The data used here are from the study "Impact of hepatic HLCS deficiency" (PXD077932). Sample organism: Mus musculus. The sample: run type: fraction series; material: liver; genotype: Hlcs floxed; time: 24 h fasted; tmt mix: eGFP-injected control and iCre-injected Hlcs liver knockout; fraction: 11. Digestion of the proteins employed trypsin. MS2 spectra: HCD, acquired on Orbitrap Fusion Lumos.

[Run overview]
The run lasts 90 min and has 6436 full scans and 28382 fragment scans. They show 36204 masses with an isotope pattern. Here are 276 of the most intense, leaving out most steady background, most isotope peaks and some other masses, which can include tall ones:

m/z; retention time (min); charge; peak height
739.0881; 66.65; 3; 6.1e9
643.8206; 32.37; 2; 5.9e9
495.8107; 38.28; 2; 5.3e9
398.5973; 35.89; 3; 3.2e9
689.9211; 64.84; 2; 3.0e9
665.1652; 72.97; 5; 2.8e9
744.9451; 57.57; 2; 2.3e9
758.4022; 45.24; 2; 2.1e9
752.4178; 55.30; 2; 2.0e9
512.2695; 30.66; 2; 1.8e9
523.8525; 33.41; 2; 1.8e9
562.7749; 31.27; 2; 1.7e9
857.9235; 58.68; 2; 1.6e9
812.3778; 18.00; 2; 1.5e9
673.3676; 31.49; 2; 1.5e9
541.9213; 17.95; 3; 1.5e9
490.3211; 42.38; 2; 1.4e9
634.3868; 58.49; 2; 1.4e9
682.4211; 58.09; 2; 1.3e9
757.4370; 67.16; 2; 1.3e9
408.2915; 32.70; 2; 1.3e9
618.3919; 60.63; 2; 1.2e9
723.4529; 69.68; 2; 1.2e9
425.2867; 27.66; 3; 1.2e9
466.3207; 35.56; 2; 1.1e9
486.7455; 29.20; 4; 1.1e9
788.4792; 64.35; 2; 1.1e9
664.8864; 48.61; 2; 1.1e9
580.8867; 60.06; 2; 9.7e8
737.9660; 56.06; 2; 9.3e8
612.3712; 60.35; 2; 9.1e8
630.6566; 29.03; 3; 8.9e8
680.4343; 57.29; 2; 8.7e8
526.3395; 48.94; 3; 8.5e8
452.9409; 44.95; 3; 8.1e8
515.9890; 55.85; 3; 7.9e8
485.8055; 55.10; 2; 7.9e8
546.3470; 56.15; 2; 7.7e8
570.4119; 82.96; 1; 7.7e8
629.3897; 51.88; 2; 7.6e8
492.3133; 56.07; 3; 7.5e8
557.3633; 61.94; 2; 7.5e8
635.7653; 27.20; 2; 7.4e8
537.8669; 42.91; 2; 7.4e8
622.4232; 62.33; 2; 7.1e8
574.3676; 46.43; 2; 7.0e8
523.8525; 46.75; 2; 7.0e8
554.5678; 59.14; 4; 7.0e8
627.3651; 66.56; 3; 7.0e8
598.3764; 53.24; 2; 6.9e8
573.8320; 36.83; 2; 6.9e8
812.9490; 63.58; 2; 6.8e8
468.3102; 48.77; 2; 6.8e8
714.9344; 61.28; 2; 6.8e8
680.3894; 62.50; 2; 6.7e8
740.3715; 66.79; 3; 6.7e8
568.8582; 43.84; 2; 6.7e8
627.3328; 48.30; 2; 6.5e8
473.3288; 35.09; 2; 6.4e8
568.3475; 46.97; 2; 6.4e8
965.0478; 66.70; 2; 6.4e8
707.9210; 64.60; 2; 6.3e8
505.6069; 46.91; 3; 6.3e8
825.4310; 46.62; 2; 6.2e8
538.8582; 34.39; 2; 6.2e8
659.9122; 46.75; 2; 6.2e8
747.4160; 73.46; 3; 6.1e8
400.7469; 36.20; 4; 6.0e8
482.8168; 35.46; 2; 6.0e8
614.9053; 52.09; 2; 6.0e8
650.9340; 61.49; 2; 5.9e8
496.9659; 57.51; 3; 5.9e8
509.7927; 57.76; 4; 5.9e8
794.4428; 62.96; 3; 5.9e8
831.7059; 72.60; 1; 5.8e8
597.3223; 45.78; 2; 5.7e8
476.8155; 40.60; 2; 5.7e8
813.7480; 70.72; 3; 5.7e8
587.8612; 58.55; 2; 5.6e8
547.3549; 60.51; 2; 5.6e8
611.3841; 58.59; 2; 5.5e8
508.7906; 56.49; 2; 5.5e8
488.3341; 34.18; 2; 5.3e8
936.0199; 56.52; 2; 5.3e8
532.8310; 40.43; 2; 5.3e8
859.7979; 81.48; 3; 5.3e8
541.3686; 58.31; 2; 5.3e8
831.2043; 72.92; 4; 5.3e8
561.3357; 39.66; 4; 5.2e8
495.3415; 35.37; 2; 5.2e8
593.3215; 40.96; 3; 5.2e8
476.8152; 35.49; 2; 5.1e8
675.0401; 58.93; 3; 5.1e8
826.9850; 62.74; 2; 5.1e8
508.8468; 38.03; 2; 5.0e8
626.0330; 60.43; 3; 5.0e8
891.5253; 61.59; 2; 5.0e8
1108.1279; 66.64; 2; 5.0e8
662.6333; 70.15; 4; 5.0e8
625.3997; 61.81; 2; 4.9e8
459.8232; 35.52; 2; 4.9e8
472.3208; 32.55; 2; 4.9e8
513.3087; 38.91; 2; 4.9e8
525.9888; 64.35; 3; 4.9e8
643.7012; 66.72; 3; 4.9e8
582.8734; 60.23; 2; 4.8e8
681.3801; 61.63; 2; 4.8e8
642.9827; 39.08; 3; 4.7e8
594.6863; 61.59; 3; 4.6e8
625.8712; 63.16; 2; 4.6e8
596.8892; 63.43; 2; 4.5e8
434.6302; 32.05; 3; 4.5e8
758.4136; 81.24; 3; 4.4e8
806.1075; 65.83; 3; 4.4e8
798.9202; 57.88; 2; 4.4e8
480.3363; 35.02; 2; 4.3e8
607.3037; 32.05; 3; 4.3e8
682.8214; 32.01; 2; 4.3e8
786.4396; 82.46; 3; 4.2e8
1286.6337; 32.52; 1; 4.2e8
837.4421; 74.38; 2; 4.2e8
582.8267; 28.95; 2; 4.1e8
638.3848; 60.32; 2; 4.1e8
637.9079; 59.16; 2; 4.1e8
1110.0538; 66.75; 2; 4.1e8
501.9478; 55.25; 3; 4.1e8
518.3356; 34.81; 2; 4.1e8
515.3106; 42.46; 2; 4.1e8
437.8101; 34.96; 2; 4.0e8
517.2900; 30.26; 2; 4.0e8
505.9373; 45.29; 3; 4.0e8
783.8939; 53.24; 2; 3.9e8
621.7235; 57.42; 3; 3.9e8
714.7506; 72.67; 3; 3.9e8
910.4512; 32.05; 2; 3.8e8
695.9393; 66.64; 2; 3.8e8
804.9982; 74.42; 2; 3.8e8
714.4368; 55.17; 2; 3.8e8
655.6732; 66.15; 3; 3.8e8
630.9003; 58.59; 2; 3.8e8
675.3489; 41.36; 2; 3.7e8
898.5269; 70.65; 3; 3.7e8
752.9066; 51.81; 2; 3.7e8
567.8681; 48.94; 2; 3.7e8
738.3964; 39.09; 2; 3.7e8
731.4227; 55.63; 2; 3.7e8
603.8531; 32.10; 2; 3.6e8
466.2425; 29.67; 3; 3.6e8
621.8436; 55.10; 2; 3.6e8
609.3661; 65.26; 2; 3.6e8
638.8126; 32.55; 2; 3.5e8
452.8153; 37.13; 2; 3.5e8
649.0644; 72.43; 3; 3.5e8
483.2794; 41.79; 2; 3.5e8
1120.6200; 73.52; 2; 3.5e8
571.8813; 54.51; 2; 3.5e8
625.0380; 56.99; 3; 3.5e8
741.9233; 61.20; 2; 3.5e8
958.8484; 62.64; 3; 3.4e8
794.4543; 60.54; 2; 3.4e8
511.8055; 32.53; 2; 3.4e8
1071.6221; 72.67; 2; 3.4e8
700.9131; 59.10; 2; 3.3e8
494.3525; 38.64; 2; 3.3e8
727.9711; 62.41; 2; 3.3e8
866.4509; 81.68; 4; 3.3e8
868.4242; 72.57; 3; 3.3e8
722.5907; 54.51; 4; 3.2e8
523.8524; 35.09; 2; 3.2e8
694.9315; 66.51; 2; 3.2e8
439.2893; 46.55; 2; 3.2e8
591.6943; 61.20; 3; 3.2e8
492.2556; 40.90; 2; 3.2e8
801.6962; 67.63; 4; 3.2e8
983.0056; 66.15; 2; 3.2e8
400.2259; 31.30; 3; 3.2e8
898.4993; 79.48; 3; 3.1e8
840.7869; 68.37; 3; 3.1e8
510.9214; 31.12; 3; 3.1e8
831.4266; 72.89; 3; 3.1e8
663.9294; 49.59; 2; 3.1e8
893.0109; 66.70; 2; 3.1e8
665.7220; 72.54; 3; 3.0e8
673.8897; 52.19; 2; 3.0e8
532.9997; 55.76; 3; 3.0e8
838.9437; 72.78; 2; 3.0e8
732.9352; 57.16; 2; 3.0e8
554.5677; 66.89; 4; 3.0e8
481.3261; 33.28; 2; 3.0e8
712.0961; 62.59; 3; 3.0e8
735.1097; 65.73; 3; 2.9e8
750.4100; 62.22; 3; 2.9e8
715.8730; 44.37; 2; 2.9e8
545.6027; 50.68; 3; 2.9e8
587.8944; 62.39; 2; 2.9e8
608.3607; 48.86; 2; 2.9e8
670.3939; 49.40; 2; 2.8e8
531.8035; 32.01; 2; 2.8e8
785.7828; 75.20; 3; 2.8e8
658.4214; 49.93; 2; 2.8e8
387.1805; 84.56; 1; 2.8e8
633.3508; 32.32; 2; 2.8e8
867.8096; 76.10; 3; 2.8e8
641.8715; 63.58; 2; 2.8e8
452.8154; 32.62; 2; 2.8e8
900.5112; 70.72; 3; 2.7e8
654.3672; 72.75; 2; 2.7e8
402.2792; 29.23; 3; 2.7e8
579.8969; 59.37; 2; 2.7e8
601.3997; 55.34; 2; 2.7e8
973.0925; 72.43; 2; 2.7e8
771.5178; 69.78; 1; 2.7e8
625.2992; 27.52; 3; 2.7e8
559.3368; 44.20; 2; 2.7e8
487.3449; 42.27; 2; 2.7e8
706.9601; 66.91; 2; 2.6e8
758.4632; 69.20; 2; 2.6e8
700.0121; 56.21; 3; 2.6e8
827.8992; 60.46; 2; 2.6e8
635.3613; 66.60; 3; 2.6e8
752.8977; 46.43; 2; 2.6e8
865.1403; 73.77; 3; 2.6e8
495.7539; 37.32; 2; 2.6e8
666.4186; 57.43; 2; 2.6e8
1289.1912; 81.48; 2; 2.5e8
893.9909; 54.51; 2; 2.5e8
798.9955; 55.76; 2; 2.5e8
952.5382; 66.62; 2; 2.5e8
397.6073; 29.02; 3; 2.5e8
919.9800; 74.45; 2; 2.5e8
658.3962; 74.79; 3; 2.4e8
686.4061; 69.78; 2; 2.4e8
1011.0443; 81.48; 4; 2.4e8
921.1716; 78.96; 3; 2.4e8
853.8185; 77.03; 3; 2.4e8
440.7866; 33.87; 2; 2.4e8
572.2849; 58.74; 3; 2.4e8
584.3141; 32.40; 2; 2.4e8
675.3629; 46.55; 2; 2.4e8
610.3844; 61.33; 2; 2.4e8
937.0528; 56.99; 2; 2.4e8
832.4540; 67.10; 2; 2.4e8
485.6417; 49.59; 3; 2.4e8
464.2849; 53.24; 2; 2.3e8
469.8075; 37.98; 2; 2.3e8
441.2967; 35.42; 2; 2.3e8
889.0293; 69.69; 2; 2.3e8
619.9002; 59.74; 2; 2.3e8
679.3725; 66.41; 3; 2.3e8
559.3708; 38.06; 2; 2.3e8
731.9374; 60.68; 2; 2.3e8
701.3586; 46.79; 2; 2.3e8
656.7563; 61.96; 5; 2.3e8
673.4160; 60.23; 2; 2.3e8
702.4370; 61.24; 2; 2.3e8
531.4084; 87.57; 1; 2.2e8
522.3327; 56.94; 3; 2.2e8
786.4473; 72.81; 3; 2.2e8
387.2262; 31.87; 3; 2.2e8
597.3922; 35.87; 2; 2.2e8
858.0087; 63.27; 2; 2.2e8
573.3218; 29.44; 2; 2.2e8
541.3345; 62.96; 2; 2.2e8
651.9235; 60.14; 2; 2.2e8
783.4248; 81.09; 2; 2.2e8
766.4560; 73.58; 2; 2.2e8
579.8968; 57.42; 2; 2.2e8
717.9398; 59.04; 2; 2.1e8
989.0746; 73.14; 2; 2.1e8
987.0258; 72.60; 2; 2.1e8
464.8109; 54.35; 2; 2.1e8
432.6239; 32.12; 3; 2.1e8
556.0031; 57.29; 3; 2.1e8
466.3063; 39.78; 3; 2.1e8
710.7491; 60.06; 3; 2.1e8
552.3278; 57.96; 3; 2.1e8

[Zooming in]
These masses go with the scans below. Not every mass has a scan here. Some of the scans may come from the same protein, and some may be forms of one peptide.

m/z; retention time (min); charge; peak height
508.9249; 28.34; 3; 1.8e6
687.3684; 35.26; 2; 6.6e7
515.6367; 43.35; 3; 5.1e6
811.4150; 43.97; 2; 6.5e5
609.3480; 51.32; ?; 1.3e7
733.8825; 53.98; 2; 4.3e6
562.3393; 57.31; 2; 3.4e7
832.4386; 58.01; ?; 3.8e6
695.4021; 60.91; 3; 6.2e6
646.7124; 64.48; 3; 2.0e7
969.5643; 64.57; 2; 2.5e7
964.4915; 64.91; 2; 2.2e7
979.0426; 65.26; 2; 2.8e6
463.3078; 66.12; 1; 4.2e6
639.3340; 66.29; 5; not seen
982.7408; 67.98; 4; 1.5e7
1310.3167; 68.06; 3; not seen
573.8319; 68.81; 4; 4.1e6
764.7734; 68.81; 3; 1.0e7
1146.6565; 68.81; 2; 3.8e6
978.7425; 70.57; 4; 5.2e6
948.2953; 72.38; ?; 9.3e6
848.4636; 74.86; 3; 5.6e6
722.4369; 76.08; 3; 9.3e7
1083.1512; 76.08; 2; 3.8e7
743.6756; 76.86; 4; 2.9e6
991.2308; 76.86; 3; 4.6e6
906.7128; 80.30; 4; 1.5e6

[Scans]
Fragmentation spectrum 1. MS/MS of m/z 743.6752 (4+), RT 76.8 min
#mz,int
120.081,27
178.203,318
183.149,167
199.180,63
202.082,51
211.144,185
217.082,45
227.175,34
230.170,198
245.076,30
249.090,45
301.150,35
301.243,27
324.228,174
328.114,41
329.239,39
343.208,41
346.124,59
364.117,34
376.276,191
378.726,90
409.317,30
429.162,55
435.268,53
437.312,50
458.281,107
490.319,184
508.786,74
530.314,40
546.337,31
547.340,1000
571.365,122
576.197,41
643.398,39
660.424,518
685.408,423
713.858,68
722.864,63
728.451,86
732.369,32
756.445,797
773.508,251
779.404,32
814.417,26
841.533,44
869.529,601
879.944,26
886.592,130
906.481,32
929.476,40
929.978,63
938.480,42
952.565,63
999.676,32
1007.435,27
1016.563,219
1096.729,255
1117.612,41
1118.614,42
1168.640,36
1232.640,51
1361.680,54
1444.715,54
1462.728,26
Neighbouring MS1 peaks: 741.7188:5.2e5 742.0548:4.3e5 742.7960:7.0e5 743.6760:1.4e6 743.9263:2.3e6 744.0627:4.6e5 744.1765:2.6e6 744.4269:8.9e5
Proposed sequence: (+229.16)-VELNALM(+15.99)TDETISNVPILILGNK(+229.16)
Assignment confidence: 99%
Marked peaks: [(547.340, "y3"), (756.445, "b5"), (869.529, "b6"), (660.424, "y4"), (685.408, "b4"), (1096.729, "y8"), (773.508, "y5"), (1016.563, "b7"), (230.170, "tag ion"), (376.276, "y1"), (211.144, "internal PI"), (490.319, "y2"), (324.228, "internal PIL"), (183.149, "internal PI-CO"), (886.592, "y6"), (571.365, "b3"), (458.281, "b2"), (728.451, "a5"), (199.180, "internal IL-CO"), (952.565, "b7-CH4SO"), (346.124, "internal TDE"), (1444.715, "b11-H2O"), (1361.680, "b10"), (1232.640, "b9"), (202.082, "internal SN"), (437.312, "internal PILI"), (217.082, "internal TD"), (249.090, "internal M(+15.99)T"), (841.533, "a6"), (1118.614, "b8 iso1"), (1117.612, "b8"), (328.114, "internal TDE-H2O"), (530.314, "y3-NH3"), (329.239, "b1"), (643.398, "y4-NH3"), (1168.640, "b9-CH4SO"), (301.150, "internal SNV"), (364.117, "internal M(+15.99)TD"), (227.175, "internal IL"), (999.676, "y7"), (245.076, "internal DE"), (301.243, "a1"), (1462.728, "b11")]

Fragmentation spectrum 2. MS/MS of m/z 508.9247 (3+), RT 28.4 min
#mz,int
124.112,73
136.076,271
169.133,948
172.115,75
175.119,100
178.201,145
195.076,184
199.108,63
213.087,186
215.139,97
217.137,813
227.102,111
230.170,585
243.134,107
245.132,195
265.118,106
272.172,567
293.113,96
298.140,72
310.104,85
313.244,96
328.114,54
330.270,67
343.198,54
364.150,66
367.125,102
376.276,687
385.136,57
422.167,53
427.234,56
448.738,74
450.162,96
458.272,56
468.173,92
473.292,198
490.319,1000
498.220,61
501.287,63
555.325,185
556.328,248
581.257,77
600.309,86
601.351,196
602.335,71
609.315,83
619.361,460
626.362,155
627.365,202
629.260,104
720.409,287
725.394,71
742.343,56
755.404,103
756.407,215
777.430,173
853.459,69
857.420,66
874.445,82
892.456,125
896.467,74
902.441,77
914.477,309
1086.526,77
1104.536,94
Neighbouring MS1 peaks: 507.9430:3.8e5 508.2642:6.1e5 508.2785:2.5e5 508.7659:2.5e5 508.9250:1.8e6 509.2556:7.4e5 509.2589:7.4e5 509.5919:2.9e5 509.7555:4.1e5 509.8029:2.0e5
Proposed sequence: unidentified

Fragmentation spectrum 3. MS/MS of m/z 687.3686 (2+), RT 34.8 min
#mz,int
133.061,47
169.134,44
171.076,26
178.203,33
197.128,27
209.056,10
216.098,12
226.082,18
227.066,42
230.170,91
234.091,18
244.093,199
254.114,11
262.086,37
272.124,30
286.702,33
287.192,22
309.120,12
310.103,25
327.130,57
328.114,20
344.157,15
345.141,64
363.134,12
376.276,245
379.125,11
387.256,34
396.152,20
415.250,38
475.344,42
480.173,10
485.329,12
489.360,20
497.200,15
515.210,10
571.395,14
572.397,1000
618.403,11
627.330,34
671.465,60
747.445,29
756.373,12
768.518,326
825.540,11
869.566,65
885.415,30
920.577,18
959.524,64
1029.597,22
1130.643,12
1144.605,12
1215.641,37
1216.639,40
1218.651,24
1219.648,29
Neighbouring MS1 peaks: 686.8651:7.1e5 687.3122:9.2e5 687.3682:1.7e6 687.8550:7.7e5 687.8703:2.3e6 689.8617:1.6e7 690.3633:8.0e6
Proposed sequence: DQTC(+57.02)TPVPVK(+229.16)
Assignment confidence: 99%
Marked peaks: [(572.397, "y3"), (768.518, "y5"), (376.276, "y1"), (244.093, "b2"), (230.170, "tag ion"), (869.566, "y6"), (345.141, "b3"), (671.465, "y4"), (327.130, "b3-H2O"), (169.134, "internal PV-CO"), (475.344, "y2"), (227.066, "b2-NH3"), (262.086, "internal TC(+57.02)"), (197.128, "internal PV"), (1029.597, "y7"), (328.114, "b3-NH3"), (234.091, "internal TC(+57.02)-CO"), (226.082, "b2-H2O"), (363.134, "internal TC(+57.02)T"), (216.098, "a2"), (1130.643, "y8")]

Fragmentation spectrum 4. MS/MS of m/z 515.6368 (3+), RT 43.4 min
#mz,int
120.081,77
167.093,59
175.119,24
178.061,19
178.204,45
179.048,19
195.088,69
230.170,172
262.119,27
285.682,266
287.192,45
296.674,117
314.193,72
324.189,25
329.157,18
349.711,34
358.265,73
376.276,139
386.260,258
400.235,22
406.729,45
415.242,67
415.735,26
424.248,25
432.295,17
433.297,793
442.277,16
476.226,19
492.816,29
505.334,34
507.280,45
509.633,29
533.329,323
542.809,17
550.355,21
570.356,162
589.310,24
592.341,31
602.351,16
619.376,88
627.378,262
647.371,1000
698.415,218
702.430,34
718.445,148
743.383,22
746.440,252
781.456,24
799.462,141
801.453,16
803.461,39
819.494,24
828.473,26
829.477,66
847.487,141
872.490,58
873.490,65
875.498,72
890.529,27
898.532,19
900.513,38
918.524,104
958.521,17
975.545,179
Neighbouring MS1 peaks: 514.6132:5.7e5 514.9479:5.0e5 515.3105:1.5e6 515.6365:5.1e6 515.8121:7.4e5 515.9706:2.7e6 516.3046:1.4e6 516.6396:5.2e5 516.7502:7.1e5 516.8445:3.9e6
Proposed sequence: (+229.16)-GVFNVTAGHGK(+229.16)
Assignment confidence: 99%
Marked peaks: [(647.371, "b4"), (433.297, "y2"), (533.329, "b3"), (285.682, "y3++"), (627.378, "y4"), (386.260, "b2"), (746.440, "b5"), (698.415, "y5"), (975.545, "b8"), (230.170, "tag ion"), (570.356, "y3"), (718.445, "a5"), (799.462, "y6"), (847.487, "b6"), (376.276, "y1"), (918.524, "b7"), (619.376, "a4"), (120.081, "Imm-F"), (358.265, "a2"), (314.193, "y4++"), (195.088, "internal GH"), (829.477, "b6-H2O"), (167.093, "internal GH-CO"), (287.192, "b1"), (900.513, "b7-H2O"), (349.711, "y5++"), (505.334, "a3"), (509.633, "precursor-H2O+++"), (262.119, "internal FN"), (890.529, "a7"), (819.494, "a6"), (781.456, "y6-H2O"), (400.235, "y6++"), (898.532, "y7"), (958.521, "b8-NH3")]

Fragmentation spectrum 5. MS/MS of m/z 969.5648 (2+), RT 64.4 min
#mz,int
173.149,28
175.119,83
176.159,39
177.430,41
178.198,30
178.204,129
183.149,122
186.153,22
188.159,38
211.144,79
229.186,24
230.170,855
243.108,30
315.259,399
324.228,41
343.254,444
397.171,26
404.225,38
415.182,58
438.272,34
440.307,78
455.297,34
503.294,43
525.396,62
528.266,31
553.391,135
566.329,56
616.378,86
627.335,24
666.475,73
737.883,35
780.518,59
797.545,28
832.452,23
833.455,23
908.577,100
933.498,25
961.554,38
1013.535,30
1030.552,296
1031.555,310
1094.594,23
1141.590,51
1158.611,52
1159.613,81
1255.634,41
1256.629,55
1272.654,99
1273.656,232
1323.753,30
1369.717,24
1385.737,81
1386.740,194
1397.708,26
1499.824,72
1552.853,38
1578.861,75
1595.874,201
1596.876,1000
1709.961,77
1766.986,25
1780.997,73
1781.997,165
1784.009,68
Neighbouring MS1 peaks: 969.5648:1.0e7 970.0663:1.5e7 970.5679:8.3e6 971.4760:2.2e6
Proposed sequence: (+229.16)-LPILNQPTSEIVASAR
Assignment confidence: 99%
Marked peaks: [(230.170, "tag ion"), (343.254, "b1"), (315.259, "a1"), (1031.555, "y10 iso1"), (1030.552, "y10"), (1595.874, "y15"), (553.391, "b3"), (908.577, "b6"), (1272.654, "y12"), (616.378, "y6"), (175.119, "y1"), (1385.737, "y13"), (440.307, "b2"), (1578.861, "y15-NH3"), (666.475, "b4"), (525.396, "a3"), (780.518, "b5"), (415.182, "internal PTSE"), (566.329, "internal PILNQ"), (1256.629, "y12-NH3 iso1"), (1158.611, "y11"), (1141.590, "y11-NH3"), (503.294, "y5"), (1255.634, "y12-NH3"), (324.228, "internal PIL"), (404.225, "y4"), (438.272, "internal PILN"), (528.266, "internal PTSEI"), (1013.535, "y10-NH3"), (933.498, "y9"), (627.335, "internal PTSEIV"), (833.455, "y8 iso1"), (832.452, "y8")]

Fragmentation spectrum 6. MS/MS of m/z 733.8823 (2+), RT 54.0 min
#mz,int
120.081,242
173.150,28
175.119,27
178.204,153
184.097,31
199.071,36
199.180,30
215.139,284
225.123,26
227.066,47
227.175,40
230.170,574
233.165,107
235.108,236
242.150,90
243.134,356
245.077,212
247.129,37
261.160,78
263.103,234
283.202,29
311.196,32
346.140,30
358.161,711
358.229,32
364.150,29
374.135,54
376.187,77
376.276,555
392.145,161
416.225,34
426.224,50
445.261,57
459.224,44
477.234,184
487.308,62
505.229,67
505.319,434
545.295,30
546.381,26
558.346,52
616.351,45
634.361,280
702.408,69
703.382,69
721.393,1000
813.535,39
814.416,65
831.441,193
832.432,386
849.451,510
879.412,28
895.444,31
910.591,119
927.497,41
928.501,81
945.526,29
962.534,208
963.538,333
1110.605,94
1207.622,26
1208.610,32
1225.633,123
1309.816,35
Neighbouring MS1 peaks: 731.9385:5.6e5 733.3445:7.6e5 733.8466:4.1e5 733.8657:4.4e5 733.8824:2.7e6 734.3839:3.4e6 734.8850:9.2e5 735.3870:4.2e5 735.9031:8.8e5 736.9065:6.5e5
Proposed sequence: IEDFLQSEEK(+229.16)
Assignment confidence: 99%
Marked peaks: [(721.393, "y4"), (358.161, "b3"), (230.170, "tag ion"), (376.276, "y1"), (849.451, "y5"), (505.319, "y2"), (832.432, "y5-NH3"), (243.134, "b2"), (215.139, "a2"), (634.361, "y3"), (120.081, "Imm-F"), (235.108, "internal DF-CO"), (263.103, "internal DF"), (245.077, "internal ED"), (962.534, "y6"), (831.441, "y5-H2O"), (477.234, "a4"), (392.145, "internal EDF"), (233.165, "internal FL-CO"), (242.150, "internal LQ"), (261.160, "internal FL"), (376.187, "internal DFL"), (703.382, "y4-H2O"), (505.229, "b4"), (487.308, "y2-H2O"), (374.135, "internal EDF-H2O"), (227.066, "internal ED-H2O"), (616.351, "y3-H2O"), (416.225, "y5-H2O++"), (225.123, "b2-H2O")]

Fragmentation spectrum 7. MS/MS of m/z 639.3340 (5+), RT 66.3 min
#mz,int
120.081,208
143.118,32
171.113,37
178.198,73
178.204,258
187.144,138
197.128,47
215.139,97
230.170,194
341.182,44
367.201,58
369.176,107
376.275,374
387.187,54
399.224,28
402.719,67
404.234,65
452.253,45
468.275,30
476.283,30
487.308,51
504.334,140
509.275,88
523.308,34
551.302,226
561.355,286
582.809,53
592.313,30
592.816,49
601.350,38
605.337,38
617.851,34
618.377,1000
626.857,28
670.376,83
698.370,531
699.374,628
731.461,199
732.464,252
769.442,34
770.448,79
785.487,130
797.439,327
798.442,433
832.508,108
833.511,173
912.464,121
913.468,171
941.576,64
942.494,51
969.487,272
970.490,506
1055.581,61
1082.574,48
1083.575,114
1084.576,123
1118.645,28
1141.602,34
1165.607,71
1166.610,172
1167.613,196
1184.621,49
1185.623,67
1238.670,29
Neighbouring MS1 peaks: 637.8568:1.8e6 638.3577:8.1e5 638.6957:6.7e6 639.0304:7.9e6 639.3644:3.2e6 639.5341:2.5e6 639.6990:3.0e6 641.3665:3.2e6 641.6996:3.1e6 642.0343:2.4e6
Proposed sequence: (+229.16)-THHQAVNFNIFEGMVC(+57.02)HGVPLVTISR
Assignment confidence: 90%
Marked peaks: [(969.487, "b15-NH3++"), (120.081, "Imm-F"), (230.170, "tag ion"), (785.487, "y7"), (509.275, "b7++"), (402.719, "b5++"), (941.576, "y9"), (367.201, "b4++"), (582.809, "b8++"), (452.253, "b6++"), (605.337, "b3"), (468.275, "b2"), (476.283, "y4"), (1238.670, "y11")]

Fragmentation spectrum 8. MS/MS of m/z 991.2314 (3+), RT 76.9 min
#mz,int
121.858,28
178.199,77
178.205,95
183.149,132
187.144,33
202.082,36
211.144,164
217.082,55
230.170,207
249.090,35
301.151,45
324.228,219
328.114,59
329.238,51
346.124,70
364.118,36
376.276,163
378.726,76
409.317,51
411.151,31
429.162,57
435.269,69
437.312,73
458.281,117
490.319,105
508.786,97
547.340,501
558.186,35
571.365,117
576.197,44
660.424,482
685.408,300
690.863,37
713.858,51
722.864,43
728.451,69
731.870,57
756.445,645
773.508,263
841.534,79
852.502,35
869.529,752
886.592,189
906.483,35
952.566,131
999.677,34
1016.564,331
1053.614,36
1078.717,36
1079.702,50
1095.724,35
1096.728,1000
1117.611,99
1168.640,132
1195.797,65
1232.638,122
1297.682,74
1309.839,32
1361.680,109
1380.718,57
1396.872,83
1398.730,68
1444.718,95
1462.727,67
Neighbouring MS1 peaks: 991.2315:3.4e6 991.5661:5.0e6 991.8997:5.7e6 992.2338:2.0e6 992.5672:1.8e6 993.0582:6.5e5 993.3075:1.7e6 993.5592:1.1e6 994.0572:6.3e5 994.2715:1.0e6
Same neutral mass as scan 1, in a different charge state and at about the same time. Recurring here: scan 1's y1, y2, y3, y4, y5, y6, y7 and y8.
Proposed sequence: (+229.16)-VELNALM(+15.99)TDETISNVPILILGNK(+229.16)
Assignment confidence: 99%
Marked peaks: [(1096.728, "y8"), (869.529, "b6"), (756.445, "b5"), (547.340, "y3"), (660.424, "y4"), (1016.564, "b7"), (685.408, "b4"), (773.508, "y5"), (324.228, "internal PIL"), (230.170, "tag ion"), (886.592, "y6"), (211.144, "internal PI"), (376.276, "y1"), (183.149, "internal PI-CO"), (1168.640, "b9-CH4SO"), (952.566, "b7-CH4SO"), (1232.638, "b9"), (571.365, "b3"), (458.281, "b2"), (1361.680, "b10"), (490.319, "y2"), (1117.611, "b8"), (1444.718, "b11-H2O"), (1396.872, "y11"), (841.534, "a6"), (1297.682, "b10-CH4SO"), (437.312, "internal PILI"), (346.124, "internal TDE"), (728.451, "a5"), (1398.730, "b11-CH4SO"), (1462.727, "b11"), (1195.797, "y9"), (328.114, "internal TDE-H2O"), (217.082, "internal TD"), (329.238, "b1"), (1079.702, "y8-NH3"), (301.151, "internal SNV"), (364.118, "internal M(+15.99)TD"), (1053.614, "b8-CH4SO"), (202.082, "internal SN"), (249.090, "internal M(+15.99)T"), (852.502, "b6-NH3"), (999.677, "y7"), (1309.839, "y10")]

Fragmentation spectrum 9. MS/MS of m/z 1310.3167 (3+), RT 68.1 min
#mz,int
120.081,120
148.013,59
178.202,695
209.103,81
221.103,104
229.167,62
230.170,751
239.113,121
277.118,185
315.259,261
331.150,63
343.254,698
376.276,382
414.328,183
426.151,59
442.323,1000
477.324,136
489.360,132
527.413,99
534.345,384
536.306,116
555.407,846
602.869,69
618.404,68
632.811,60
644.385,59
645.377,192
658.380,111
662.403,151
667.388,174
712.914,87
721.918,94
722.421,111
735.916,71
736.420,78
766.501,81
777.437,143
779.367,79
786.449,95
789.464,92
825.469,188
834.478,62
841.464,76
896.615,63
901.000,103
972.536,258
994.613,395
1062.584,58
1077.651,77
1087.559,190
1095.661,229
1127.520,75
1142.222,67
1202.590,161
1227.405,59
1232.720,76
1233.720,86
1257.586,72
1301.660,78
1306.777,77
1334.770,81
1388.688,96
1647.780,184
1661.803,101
Proposed sequence: (+229.16)-LVLPGGIDTHTHM(+15.99)QFPFMGSQ(+0.98)SVDDFYQGTK(+229.16)
Assignment confidence: 45%
Not ruled out: (+229.16)-LVLPGGIDTHTHMQFPFM(+15.99)GSQSVDDFYQGTK(+229.16) via the M+1 peak [15%]; (+229.16)-LVLPGGIDTHTHM(+15.99)Q(+0.98)FPFMGSQSVDDFYQGTK(+229.16) [15%]; (+229.16)-LVLPGGIDTHTHM(+15.99)QFPFMGSQSVDDFYQGTK(+229.16) via the M+1 peak [15%]
Marked peaks (first sequence): [(442.323, "b2"), (555.407, "b3"), (230.170, "tag ion"), (343.254, "b1"), (994.613, "b8"), (534.345, "y3"), (376.276, "y1"), (315.259, "a1"), (972.536, "y6"), (1095.661, "b9"), (645.377, "y4-NH3"), (1087.559, "y7"), (825.469, "y5"), (414.328, "a2"), (667.388, "b11++"), (1202.590, "y8"), (662.403, "y4"), (477.324, "y2"), (239.113, "internal TH"), (120.081, "Imm-F"), (658.380, "b11-H2O++"), (221.103, "internal TH-H2O"), (527.413, "a3"), (1388.688, "y10"), (1233.720, "b10 iso1"), (766.501, "b6"), (736.420, "b12++ iso1"), (1301.660, "y9"), (1077.651, "b9-H2O"), (1232.720, "b10"), (735.916, "b12++")]

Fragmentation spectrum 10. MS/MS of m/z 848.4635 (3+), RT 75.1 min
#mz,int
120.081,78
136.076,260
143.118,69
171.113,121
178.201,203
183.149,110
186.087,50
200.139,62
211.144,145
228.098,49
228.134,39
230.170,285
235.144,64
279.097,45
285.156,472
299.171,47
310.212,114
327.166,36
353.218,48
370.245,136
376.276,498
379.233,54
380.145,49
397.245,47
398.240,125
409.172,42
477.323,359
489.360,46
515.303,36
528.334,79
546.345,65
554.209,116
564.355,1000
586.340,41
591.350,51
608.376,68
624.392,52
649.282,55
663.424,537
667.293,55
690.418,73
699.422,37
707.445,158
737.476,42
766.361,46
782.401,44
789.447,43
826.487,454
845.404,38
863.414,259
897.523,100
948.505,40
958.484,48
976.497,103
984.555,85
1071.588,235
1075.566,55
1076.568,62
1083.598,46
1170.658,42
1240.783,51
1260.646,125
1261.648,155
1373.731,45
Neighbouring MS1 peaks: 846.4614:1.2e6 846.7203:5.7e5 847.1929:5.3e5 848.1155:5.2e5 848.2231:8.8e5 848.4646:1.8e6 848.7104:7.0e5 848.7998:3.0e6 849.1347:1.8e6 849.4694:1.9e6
Proposed sequence: VANLPLVSSTYDLVSSAYVSTK(+229.16)
Assignment confidence: 99%
Marked peaks: [(564.355, "y3"), (663.424, "y4"), (376.276, "y1"), (285.156, "b3"), (826.487, "y5"), (477.323, "y2"), (230.170, "tag ion"), (136.076, "Imm-Y"), (1071.588, "y8"), (707.445, "b7"), (1261.648, "b12 iso1"), (211.144, "internal LP"), (370.245, "a4"), (398.240, "b4"), (1260.646, "b12"), (171.113, "b2"), (310.212, "internal PLV"), (183.149, "internal LP-CO"), (897.523, "y6"), (984.555, "y7"), (690.418, "b7-NH3"), (143.118, "a2"), (608.376, "b6"), (546.345, "y3-H2O"), (200.139, "internal NL-CO"), (591.350, "b6-NH3"), (186.087, "internal AN"), (380.145, "internal TYD"), (299.171, "internal ANL"), (397.245, "internal PLVS"), (1373.731, "b13"), (279.097, "internal YD"), (409.172, "internal SSAY"), (1170.658, "y9"), (228.134, "internal NL")]

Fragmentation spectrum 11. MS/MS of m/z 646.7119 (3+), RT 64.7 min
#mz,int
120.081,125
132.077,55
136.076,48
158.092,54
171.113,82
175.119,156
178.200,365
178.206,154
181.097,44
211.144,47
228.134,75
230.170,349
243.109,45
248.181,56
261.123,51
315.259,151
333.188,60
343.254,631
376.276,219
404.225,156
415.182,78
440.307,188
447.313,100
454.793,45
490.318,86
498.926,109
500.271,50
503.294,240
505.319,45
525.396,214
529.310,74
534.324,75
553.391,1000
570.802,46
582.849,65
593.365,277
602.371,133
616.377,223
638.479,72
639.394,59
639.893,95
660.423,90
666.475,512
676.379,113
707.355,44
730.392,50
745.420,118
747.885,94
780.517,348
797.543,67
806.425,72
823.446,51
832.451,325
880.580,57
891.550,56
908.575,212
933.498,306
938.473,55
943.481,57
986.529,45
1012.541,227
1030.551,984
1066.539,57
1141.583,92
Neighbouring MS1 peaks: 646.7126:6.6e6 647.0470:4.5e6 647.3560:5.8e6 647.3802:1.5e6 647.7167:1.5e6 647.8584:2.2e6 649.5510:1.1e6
Same neutral mass as scan 5, at another charge and at about the same time. The peaks in common include scan 5's b6, y1, y4, y5, y6, y8, y9 and y10.
Proposed sequence: (+229.16)-LPILNQPTSEIVASAR
Assignment confidence: 99%
Marked peaks: [(553.391, "b3"), (1030.551, "y10"), (343.254, "b1"), (666.475, "b4"), (230.170, "tag ion"), (780.517, "b5"), (832.451, "y8"), (933.498, "y9"), (503.294, "y5"), (1012.541, "y10-H2O"), (616.377, "y6"), (525.396, "a3"), (908.575, "b6"), (440.307, "b2"), (404.225, "y4"), (175.119, "y1"), (315.259, "a1"), (745.420, "y7"), (1141.583, "y11-NH3"), (171.113, "internal VA"), (415.182, "internal PTSE"), (228.134, "internal LN"), (638.479, "a4"), (333.188, "y3"), (880.580, "a6"), (891.550, "b6-NH3"), (158.092, "y1-NH3"), (211.144, "internal PI"), (570.802, "y11-H2O++"), (243.109, "internal NQ")]

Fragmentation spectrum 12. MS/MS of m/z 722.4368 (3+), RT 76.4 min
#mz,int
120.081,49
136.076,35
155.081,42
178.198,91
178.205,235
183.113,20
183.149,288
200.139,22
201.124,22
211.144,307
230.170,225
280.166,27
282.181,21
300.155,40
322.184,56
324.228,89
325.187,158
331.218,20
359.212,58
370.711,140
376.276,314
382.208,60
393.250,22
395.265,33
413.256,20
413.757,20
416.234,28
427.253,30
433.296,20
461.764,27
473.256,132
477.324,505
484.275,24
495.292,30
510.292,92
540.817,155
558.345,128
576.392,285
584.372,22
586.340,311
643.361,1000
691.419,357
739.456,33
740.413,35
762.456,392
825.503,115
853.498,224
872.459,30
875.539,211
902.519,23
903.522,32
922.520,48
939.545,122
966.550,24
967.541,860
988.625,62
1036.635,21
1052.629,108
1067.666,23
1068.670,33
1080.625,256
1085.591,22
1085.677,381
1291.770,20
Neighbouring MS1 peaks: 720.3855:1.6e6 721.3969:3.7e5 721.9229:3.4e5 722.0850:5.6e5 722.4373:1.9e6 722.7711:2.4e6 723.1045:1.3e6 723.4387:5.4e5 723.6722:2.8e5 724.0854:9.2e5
Proposed sequence: (+229.16)-EGGLGPLNIPLLADVTK(+229.16)
Assignment confidence: 99%
Marked peaks: [(643.361, "b5"), (967.541, "b8"), (477.324, "y2"), (762.456, "y5"), (1085.677, "y8"), (691.419, "y4"), (376.276, "y1"), (586.340, "b4"), (211.144, "internal PL"), (183.149, "internal PL-CO"), (576.392, "y3"), (1080.625, "b9"), (230.170, "tag ion"), (853.498, "b7"), (875.539, "y6"), (325.187, "internal PLN"), (473.256, "b3"), (558.345, "a4"), (939.545, "a8"), (825.503, "a7"), (1052.629, "a9"), (510.292, "internal PLLAD"), (324.228, "internal IPL"), (988.625, "y7"), (382.208, "internal GPLN"), (359.212, "b1"), (155.081, "internal GP"), (300.155, "internal LAD"), (740.413, "b6"), (395.265, "internal PLLA"), (416.234, "b2"), (1067.666, "y8-H2O"), (201.124, "internal VT"), (183.113, "internal VT-H2O"), (331.218, "a1")]

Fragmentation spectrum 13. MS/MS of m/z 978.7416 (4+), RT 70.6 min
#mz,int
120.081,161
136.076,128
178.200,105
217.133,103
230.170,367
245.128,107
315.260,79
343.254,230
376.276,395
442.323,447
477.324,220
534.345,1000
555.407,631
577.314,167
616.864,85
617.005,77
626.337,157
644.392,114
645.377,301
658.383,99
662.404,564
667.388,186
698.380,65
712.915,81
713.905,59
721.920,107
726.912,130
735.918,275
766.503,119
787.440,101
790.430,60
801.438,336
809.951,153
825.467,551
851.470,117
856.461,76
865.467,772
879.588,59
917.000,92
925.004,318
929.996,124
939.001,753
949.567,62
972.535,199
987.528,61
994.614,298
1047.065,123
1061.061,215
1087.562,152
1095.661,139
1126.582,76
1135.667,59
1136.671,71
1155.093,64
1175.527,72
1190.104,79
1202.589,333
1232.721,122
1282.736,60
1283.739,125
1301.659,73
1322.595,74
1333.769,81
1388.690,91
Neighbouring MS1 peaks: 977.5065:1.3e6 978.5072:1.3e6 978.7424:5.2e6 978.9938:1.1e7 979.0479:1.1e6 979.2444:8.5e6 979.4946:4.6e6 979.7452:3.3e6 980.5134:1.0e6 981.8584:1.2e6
Proposed sequence: (+229.16)-LVLPGGIDTHTHMQFPFMGSQSVDDFYQGTK(+229.16)
Assignment confidence: 99%
Marked peaks: [(534.345, "y3"), (865.467, "b14++"), (939.001, "b15++"), (555.407, "b3"), (662.404, "y4"), (825.467, "y5"), (442.323, "b2"), (376.276, "y1"), (230.170, "tag ion"), (801.438, "b13++"), (1202.589, "y8"), (645.377, "y4-NH3"), (994.614, "b8"), (735.918, "b12++"), (343.254, "b1"), (477.324, "y2"), (1061.061, "b17++"), (972.535, "y6"), (667.388, "b11++"), (577.314, "b14+++"), (120.081, "Imm-F"), (626.337, "b15+++"), (1087.562, "y7"), (1095.661, "b9"), (726.912, "b12-H2O++"), (136.076, "Imm-Y"), (929.996, "b15-H2O++"), (1232.721, "b10"), (766.503, "b6"), (644.392, "y4-H2O"), (245.128, "internal FP"), (217.133, "internal FP-CO"), (658.383, "b11-H2O++"), (1388.690, "y10"), (616.864, "b10++"), (1333.769, "b11"), (315.260, "a1"), (1190.104, "b20-NH3++"), (1126.582, "b18++"), (856.461, "b14-H2O++"), (1301.659, "y9"), (1155.093, "b19++"), (987.528, "b16++"), (879.588, "b7")]

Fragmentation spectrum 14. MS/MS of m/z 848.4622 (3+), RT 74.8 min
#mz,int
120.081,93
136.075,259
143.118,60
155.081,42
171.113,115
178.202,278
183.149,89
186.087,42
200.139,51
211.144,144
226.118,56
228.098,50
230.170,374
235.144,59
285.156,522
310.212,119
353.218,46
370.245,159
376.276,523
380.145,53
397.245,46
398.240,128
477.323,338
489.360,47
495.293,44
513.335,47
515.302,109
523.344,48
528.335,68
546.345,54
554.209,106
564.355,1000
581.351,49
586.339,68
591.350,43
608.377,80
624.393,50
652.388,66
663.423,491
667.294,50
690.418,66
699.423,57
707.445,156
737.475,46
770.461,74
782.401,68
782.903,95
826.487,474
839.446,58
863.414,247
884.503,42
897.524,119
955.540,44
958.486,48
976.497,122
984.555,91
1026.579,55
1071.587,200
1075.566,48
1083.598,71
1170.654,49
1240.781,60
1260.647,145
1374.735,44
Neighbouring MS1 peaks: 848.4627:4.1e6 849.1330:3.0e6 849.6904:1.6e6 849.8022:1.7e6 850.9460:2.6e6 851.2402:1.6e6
Same precursor as scan 10 and at about the same time. Recurring here: that scan's y2, y3, y4, y5, y6, y7, y8 and y9.
Proposed sequence: VANLPLVSSTYDLVSSAYVSTK(+229.16)
Assignment confidence: 99%
Marked peaks: [(564.355, "y3"), (376.276, "y1"), (285.156, "b3"), (663.423, "y4"), (826.487, "y5"), (230.170, "tag ion"), (477.323, "y2"), (136.075, "Imm-Y"), (1071.587, "y8"), (370.245, "a4"), (707.445, "b7"), (1260.647, "b12"), (211.144, "internal LP"), (398.240, "b4"), (310.212, "internal PLV"), (897.524, "y6"), (171.113, "b2"), (984.555, "y7"), (183.149, "internal LP-CO"), (608.377, "b6"), (690.418, "b7-NH3"), (143.118, "a2"), (546.345, "y3-H2O"), (380.145, "internal TYD"), (1170.654, "y9"), (397.245, "internal PLVS"), (495.293, "b5"), (591.350, "b6-NH3"), (186.087, "internal AN")]

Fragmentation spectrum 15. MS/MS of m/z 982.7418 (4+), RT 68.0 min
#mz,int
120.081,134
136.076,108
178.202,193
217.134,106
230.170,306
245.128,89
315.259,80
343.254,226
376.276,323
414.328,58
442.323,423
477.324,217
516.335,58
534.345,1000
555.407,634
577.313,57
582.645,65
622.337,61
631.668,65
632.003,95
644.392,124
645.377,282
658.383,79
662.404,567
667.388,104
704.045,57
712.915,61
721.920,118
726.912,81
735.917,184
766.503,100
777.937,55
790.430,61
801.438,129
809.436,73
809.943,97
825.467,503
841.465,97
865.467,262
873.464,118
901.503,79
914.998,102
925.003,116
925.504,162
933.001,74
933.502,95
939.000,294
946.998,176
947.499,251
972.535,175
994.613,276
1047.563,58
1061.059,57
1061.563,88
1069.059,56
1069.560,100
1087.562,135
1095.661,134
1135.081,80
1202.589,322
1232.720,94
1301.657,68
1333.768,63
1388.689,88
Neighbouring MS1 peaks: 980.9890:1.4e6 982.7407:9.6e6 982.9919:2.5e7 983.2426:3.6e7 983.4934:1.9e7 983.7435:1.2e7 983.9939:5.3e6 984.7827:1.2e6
Relative to scan 13, this peptide measures about 16.00 Da heavier. The peaks in common include that scan's y3, y4, y5, y6, y7, y8, y9 and y10.
Proposed sequence: (+229.16)-LVLPGGIDTHTHMQFPFM(+15.99)GSQSVDDFYQGTK(+229.16)
Assignment confidence: 70%
Not ruled out: (+229.16)-LVLPGGIDTHTHM(+15.99)QFPFMGSQSVDDFYQGTK(+229.16) [25%]
Positional isomers that this scan does not fully resolve.
Marked peaks (first sequence): [(534.345, "y3"), (555.407, "b3"), (662.404, "y4"), (825.467, "y5"), (442.323, "b2"), (376.276, "y1"), (1202.589, "y8"), (230.170, "tag ion"), (939.000, "b15++"), (645.377, "y4-NH3"), (994.613, "b8"), (865.467, "b14++"), (343.254, "b1"), (477.324, "y2"), (735.917, "b12++"), (972.535, "y6"), (1087.562, "y7"), (120.081, "Imm-F"), (1095.661, "b9"), (801.438, "b13++"), (644.392, "y4-H2O"), (136.076, "Imm-Y"), (217.134, "internal FP-CO"), (667.388, "b11++"), (1069.560, "y7-H2O"), (766.503, "b6"), (1232.720, "b10"), (245.128, "internal FP"), (1388.689, "y10"), (1061.563, "b17++ iso1"), (726.912, "b12-H2O++"), (315.259, "a1"), (658.383, "b11-H2O++"), (1301.657, "y9"), (1333.768, "b11"), (414.328, "a2"), (516.335, "y3-H2O"), (1061.059, "b17++"), (577.313, "b14+++")]

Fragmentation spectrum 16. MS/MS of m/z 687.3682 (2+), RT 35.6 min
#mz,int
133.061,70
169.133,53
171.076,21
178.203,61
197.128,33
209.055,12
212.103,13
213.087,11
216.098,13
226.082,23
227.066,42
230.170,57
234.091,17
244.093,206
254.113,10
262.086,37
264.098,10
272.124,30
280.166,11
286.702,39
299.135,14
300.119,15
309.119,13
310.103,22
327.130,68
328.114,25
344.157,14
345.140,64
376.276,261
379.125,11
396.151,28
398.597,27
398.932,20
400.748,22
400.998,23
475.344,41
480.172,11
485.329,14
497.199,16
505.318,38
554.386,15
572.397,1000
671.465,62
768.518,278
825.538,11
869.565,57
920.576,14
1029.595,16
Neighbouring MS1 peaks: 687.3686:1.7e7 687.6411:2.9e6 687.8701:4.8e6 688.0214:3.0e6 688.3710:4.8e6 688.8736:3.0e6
Same precursor as scan 3. Recurring here: that scan's b3, y1, y2, y3, y4, y5, y6 and y7.
Proposed sequence: DQTC(+57.02)TPVPVK(+229.16)
Assignment confidence: 99%
Marked peaks: [(572.397, "y3"), (768.518, "y5"), (376.276, "y1"), (244.093, "b2"), (327.130, "b3-H2O"), (345.140, "b3"), (671.465, "y4"), (230.170, "tag ion"), (869.565, "y6"), (169.133, "internal PV-CO"), (227.066, "b2-NH3"), (475.344, "y2"), (262.086, "internal TC(+57.02)"), (197.128, "internal PV"), (328.114, "b3-NH3"), (226.082, "b2-H2O"), (234.091, "internal TC(+57.02)-CO"), (1029.595, "y7"), (554.386, "y3-H2O"), (216.098, "a2")]

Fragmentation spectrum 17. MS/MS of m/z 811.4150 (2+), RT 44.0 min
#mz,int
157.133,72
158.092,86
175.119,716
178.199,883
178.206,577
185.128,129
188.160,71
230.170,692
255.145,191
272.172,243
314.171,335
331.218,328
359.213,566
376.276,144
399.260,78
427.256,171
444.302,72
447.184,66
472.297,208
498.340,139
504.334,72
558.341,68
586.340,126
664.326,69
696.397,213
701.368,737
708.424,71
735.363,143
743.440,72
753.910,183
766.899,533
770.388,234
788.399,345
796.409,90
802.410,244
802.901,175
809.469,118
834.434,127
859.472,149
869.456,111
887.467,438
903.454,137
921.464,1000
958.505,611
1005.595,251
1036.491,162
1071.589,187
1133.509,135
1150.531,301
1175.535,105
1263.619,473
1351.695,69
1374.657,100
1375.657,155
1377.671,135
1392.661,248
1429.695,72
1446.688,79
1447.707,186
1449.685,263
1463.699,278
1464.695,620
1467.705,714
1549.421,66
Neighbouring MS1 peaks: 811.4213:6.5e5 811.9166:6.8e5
Proposed sequence: (+229.16)-ELNDSVALSSSDR
Assignment confidence: 99%
Marked peaks: [(921.464, "y9"), (701.368, "b4"), (175.119, "y1"), (230.170, "tag ion"), (958.505, "b7"), (359.213, "b1"), (1263.619, "y12"), (887.467, "b6"), (788.399, "b5"), (331.218, "a1"), (1150.531, "y11"), (802.410, "precursor-H2O++"), (770.388, "b5-H2O"), (472.297, "b2"), (1071.589, "b8"), (1447.707, "b12"), (802.901, "precursor-NH3++"), (1036.491, "y10"), (859.472, "a6"), (735.363, "y7"), (903.454, "y9-H2O"), (1133.509, "y11-NH3"), (185.128, "internal AL"), (834.434, "y8"), (586.340, "b3"), (869.456, "b6-H2O"), (158.092, "y1-NH3"), (157.133, "internal AL-CO"), (444.302, "a2"), (1429.695, "b12-H2O"), (664.326, "y6"), (558.341, "a3"), (447.184, "y4-NH3")]

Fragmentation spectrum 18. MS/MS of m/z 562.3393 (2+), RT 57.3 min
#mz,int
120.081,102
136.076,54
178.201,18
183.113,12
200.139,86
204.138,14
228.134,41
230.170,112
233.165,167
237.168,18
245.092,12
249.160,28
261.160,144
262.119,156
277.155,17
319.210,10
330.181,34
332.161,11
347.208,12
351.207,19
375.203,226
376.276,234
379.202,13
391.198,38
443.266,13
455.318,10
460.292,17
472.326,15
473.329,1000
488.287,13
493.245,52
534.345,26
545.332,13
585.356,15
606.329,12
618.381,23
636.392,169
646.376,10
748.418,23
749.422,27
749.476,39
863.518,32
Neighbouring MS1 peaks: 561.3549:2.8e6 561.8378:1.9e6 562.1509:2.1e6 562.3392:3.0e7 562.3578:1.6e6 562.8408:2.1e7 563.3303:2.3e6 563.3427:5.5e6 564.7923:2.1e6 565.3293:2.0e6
Proposed sequence: IFNLYPK(+229.16)
Assignment confidence: 98%
Marked peaks: [(473.329, "y2"), (376.276, "y1"), (375.203, "b3"), (636.392, "y3"), (233.165, "a2"), (262.119, "internal FN"), (261.160, "b2"), (230.170, "tag ion"), (120.081, "Imm-F"), (200.139, "internal NL-CO"), (136.076, "Imm-Y"), (228.134, "internal NL"), (749.476, "y4"), (391.198, "internal NLY"), (863.518, "y5"), (249.160, "internal LY-CO"), (618.381, "y3-H2O"), (277.155, "internal LY"), (460.292, "a4"), (488.287, "b4"), (347.208, "a3"), (455.318, "y2-H2O")]

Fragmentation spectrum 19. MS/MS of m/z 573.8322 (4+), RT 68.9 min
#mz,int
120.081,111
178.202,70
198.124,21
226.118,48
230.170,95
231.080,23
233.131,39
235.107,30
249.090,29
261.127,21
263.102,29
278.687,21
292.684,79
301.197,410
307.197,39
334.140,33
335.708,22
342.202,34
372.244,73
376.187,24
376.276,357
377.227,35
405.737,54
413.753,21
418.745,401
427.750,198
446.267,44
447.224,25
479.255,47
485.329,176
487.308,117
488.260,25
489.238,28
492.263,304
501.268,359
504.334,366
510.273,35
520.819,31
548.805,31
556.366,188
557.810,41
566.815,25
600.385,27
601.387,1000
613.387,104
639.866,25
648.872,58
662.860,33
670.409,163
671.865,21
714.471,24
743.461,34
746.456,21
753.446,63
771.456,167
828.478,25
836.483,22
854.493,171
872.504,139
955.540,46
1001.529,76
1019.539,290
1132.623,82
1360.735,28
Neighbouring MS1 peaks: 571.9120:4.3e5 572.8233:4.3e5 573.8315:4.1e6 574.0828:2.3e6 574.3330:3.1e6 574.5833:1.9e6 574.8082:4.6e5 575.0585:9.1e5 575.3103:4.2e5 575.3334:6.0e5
Proposed sequence: (+229.16)-AALAGGTTM(+15.99)IIDFAIPQK(+229.16)
Assignment confidence: 99%
Marked peaks: [(601.387, "y3"), (301.197, "y3++"), (504.334, "y2"), (376.276, "y1"), (1019.539, "b9"), (556.366, "b4"), (485.329, "b3"), (854.493, "b8-H2O"), (771.456, "b7"), (670.409, "b6"), (872.504, "b8"), (487.308, "y2-NH3"), (120.081, "Imm-F"), (613.387, "b5"), (230.170, "tag ion"), (1132.623, "b10"), (292.684, "y3-NH3++"), (1001.529, "b9-H2O"), (372.244, "b2"), (753.446, "b7-H2O"), (226.118, "internal PQ"), (955.540, "b9-CH4SO"), (233.131, "internal M(+15.99)I-CO"), (342.202, "internal IID"), (743.461, "a7"), (334.140, "internal DFA"), (235.107, "internal DF-CO"), (263.102, "internal DF"), (249.090, "internal TM(+15.99)"), (489.238, "internal M(+15.99)IID"), (1360.735, "b12"), (447.224, "internal IDFA"), (714.471, "y4"), (376.187, "internal IDF"), (231.080, "internal TM(+15.99)-H2O"), (261.127, "internal M(+15.99)I"), (198.124, "internal PQ-CO")]

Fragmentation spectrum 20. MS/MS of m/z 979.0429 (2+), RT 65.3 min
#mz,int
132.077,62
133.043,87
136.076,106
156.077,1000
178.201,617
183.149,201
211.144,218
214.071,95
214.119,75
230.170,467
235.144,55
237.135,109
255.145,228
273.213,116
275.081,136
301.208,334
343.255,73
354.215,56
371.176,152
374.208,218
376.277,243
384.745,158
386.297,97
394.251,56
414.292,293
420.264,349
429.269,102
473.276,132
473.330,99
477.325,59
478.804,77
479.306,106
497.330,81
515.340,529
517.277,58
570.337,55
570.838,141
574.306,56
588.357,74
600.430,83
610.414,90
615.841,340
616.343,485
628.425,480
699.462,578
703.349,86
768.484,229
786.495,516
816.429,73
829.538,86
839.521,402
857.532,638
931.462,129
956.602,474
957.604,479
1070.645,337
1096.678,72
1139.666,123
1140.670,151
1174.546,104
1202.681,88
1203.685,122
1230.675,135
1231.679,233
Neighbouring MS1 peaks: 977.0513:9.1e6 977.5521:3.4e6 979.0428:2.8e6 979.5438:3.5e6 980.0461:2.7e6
Proposed sequence: (+229.16)-AITIASAVNC(+57.02)PLYVVH
Assignment confidence: 99%
Marked peaks: [(156.077, "y1"), (857.532, "b7"), (699.462, "b5"), (515.340, "b3"), (786.495, "b6"), (628.425, "b4"), (957.604, "b8 iso1"), (956.602, "b8"), (230.170, "tag ion"), (839.521, "b7-H2O"), (1070.645, "b9"), (301.208, "b1"), (414.292, "b2"), (768.484, "b6-H2O"), (255.145, "y2"), (211.144, "internal PL"), (374.208, "internal PLY"), (183.149, "internal PL-CO"), (371.176, "internal C(+57.02)PL"), (275.081, "internal NC(+57.02)"), (1230.675, "b10"), (473.276, "internal PLYV"), (1203.685, "a10 iso1"), (273.213, "a1"), (237.135, "y2-H2O"), (136.076, "Imm-Y"), (386.297, "a2"), (610.414, "b4-H2O"), (1202.681, "a10"), (133.043, "Imm-C(cam)"), (829.538, "a7"), (600.430, "a4"), (497.330, "b3-H2O"), (214.119, "internal VN"), (517.277, "y4"), (354.215, "y3")]

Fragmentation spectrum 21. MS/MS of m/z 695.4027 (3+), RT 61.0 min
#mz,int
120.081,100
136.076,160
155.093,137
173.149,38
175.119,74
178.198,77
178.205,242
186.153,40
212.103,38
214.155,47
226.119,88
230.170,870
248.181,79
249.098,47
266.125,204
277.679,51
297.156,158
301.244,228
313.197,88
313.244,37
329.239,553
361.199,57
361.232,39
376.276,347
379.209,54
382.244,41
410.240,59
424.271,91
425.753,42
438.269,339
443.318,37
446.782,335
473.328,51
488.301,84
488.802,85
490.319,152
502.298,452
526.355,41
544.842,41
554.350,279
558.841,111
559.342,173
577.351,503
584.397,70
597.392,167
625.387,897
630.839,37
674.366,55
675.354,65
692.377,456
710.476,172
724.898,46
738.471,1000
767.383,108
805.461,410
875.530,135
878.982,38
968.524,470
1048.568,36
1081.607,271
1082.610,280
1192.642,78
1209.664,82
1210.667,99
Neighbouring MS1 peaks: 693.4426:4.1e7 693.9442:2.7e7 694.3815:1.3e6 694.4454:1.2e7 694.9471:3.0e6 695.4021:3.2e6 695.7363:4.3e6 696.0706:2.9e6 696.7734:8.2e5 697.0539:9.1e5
Proposed sequence: (+229.16)-VPQAIHQLYLDSNK(+229.16)
Assignment confidence: 99%
Marked peaks: [(738.471, "b5"), (625.387, "b4"), (230.170, "tag ion"), (329.239, "b1"), (577.351, "y3"), (968.524, "y6"), (692.377, "y4"), (502.298, "b7++"), (805.461, "y5"), (376.276, "y1"), (438.269, "b6++"), (1082.610, "y7 iso1"), (554.350, "b3"), (1081.607, "y7"), (301.244, "a1"), (266.125, "internal HQ"), (559.342, "y3-H2O"), (710.476, "a5"), (597.392, "a4"), (136.076, "Imm-Y"), (297.156, "internal PQA"), (490.319, "y2"), (875.530, "b6"), (558.841, "b8++"), (1210.667, "y8 iso1"), (226.119, "internal PQ"), (1209.664, "y8"), (1192.642, "y8-NH3"), (675.354, "y4-NH3"), (410.240, "internal PQAI"), (674.366, "y4-H2O"), (379.209, "internal IHQ"), (526.355, "a3")]

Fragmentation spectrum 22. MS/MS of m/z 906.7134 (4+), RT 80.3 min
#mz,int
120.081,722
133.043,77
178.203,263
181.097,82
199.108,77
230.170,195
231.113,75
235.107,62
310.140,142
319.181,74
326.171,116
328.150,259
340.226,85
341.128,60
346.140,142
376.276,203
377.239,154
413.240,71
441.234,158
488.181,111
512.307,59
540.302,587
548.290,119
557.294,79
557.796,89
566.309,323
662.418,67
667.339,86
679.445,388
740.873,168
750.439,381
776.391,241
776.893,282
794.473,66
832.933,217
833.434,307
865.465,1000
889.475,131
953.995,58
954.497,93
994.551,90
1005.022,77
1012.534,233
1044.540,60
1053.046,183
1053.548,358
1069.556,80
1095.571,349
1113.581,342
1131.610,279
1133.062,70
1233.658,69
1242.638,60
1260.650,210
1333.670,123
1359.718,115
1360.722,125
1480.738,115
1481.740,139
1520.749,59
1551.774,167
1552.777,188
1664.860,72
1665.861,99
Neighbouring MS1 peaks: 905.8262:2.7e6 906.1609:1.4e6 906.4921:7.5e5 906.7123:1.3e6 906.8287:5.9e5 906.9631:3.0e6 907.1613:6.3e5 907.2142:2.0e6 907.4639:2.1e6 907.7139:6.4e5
Proposed sequence: (+229.16)-FYPLDFTFVC(+57.02)PTEIIAFSDHAEDFRK(+229.16)
Assignment confidence: 99%
Marked peaks: [(865.465, "b5"), (120.081, "Imm-F"), (540.302, "b2"), (679.445, "y3"), (750.439, "b4"), (1053.548, "y16++ iso1"), (1095.571, "b7-H2O"), (1113.581, "b7"), (566.309, "y7++"), (833.434, "y12++ iso1"), (776.893, "y11++ iso1"), (1131.610, "y7"), (328.150, "internal PTE"), (776.391, "y11++"), (1012.534, "b6"), (832.933, "y12++"), (1260.650, "b8"), (376.276, "y1"), (230.170, "tag ion"), (1552.777, "y11 iso1"), (1053.046, "y16++"), (740.873, "y10++"), (1551.774, "y11"), (441.234, "internal PTEI"), (377.239, "b1"), (310.140, "internal PTE-H2O"), (1481.740, "y10 iso1"), (889.475, "y13++"), (1360.722, "b9 iso1"), (1333.670, "y9"), (326.171, "internal PLD"), (1480.738, "y10"), (1359.718, "b9"), (488.181, "internal C(+57.02)PTE"), (1665.861, "y12 iso1"), (954.497, "y14++ iso1"), (994.551, "y6"), (557.796, "y7-NH3++"), (667.339, "y9++"), (340.226, "y3++"), (181.097, "internal PT-H2O"), (199.108, "internal PT"), (133.043, "Imm-C(cam)"), (1664.860, "y12"), (1133.062, "y17++"), (662.418, "y3-NH3"), (794.473, "y4"), (235.107, "internal FS"), (1044.540, "y16-NH3++"), (1242.638, "b8-H2O"), (512.307, "a2"), (953.995, "y14++")]

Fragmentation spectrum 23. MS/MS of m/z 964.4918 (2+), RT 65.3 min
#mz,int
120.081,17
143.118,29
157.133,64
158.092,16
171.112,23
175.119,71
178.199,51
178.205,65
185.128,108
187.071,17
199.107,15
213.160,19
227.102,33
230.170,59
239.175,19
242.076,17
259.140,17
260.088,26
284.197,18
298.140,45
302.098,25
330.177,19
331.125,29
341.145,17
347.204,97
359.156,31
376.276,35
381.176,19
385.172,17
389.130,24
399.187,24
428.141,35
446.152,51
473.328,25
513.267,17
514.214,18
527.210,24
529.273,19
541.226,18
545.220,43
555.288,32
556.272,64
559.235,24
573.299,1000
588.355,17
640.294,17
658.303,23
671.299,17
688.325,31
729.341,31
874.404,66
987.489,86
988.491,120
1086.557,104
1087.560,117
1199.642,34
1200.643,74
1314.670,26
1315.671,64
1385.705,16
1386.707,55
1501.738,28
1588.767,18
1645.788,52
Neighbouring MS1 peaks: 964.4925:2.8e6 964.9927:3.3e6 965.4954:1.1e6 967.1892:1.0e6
Proposed sequence: IAVGSDADIVIWDPEATR
Assignment confidence: 99%
Marked peaks: [(573.299, "y5"), (1087.560, "y9 iso1"), (185.128, "b2"), (1086.557, "y9"), (347.204, "y3"), (987.489, "y8"), (175.119, "y1"), (874.404, "y7"), (157.133, "a2"), (556.272, "y5-NH3"), (298.140, "internal PEA"), (1199.642, "y10"), (227.102, "internal PE"), (555.288, "y5-H2O"), (359.156, "internal VGSD"), (729.341, "b8"), (688.325, "y6"), (331.125, "internal GSDA"), (143.118, "internal AV-CO"), (260.088, "internal GSD"), (1314.670, "y11"), (302.098, "internal DAD"), (399.187, "internal PEAT"), (389.130, "internal SDAD"), (171.112, "internal AV"), (213.160, "internal IV"), (330.177, "y3-NH3"), (284.197, "b3"), (259.140, "y2-NH3"), (242.076, "internal GSD-H2O"), (671.299, "y6-NH3"), (187.071, "internal DA"), (1385.705, "y12"), (158.092, "y1-NH3"), (199.107, "internal PE-CO")]

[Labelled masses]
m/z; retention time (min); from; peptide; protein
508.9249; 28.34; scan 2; no label; -
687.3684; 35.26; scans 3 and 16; DQTC(+57.02)TPVPVK(+229.16); Dpys
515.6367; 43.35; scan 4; (+229.16)-GVFNVTAGHGK(+229.16); Dpys
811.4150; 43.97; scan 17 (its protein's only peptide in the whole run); (+229.16)-ELNDSVALSSSDR; Nup155 (rests on one peptide)
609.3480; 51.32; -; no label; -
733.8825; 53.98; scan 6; IEDFLQSEEK(+229.16); Parn
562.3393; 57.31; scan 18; IFNLYPK(+229.16); Dpys
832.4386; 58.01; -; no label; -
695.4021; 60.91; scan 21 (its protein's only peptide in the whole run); (+229.16)-VPQAIHQLYLDSNK(+229.16); Prelp (rests on one peptide)
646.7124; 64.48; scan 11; (+229.16)-LPILNQPTSEIVASAR; Plin2
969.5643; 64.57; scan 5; (+229.16)-LPILNQPTSEIVASAR; Plin2
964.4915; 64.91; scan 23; IAVGSDADIVIWDPEATR; Dpys
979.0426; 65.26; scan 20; (+229.16)-AITIASAVNC(+57.02)PLYVVH; Dpys
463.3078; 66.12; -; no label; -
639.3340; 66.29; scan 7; (+229.16)-THHQAVNFNIFEGMVC(+57.02)HGVPLVTISR; Dpys
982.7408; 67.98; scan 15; (+229.16)-LVLPGGIDTHTHMQFPFM(+15.99)GSQSVDDFYQGTK(+229.16) (site uncertain); Dpys
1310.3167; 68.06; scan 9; (+229.16)-LVLPGGIDTHTHM(+15.99)QFPFMGSQ(+0.98)SVDDFYQGTK(+229.16) (modification uncertain); Dpys
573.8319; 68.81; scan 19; (+229.16)-AALAGGTTM(+15.99)IIDFAIPQK(+229.16); Dpys
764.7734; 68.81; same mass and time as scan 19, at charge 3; (+229.16)-AALAGGTTM(+15.99)IIDFAIPQK(+229.16); Dpys
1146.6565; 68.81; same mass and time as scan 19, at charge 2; (+229.16)-AALAGGTTM(+15.99)IIDFAIPQK(+229.16); Dpys
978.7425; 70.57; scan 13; (+229.16)-LVLPGGIDTHTHMQFPFMGSQSVDDFYQGTK(+229.16); Dpys
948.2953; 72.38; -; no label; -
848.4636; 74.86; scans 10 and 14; VANLPLVSSTYDLVSSAYVSTK(+229.16); Plin2
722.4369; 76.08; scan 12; (+229.16)-EGGLGPLNIPLLADVTK(+229.16); Prdx2
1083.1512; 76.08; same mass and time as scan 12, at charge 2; (+229.16)-EGGLGPLNIPLLADVTK(+229.16); Prdx2
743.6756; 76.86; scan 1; (+229.16)-VELNALM(+15.99)TDETISNVPILILGNK(+229.16); Sar1a
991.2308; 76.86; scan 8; (+229.16)-VELNALM(+15.99)TDETISNVPILILGNK(+229.16); Sar1a
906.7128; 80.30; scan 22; (+229.16)-FYPLDFTFVC(+57.02)PTEIIAFSDHAEDFRK(+229.16); Prdx2

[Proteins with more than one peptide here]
- Scans 3, 4, 7, 9, 13, 15, 16, 18, 19, 20 and 23: 8 peptides of Dihydropyrimidinase (Dpys, Q9EQF5). These scans cover residues 58-106, 233-248, 385-391, 395-412, 418-443, 451-461 and 480-489 of its 519 residues.
- Scans 5, 10, 11 and 14: 2 peptides of Perilipin-2 (Plin2, P43883). These scans cover residues 16-37 and 94-109 of its 425 residues.
- Scans 12 and 22: 2 peptides of Peroxiredoxin-2 (Prdx2, Q61171). These scans cover residues 42-67 and 93-109 of its 198 residues.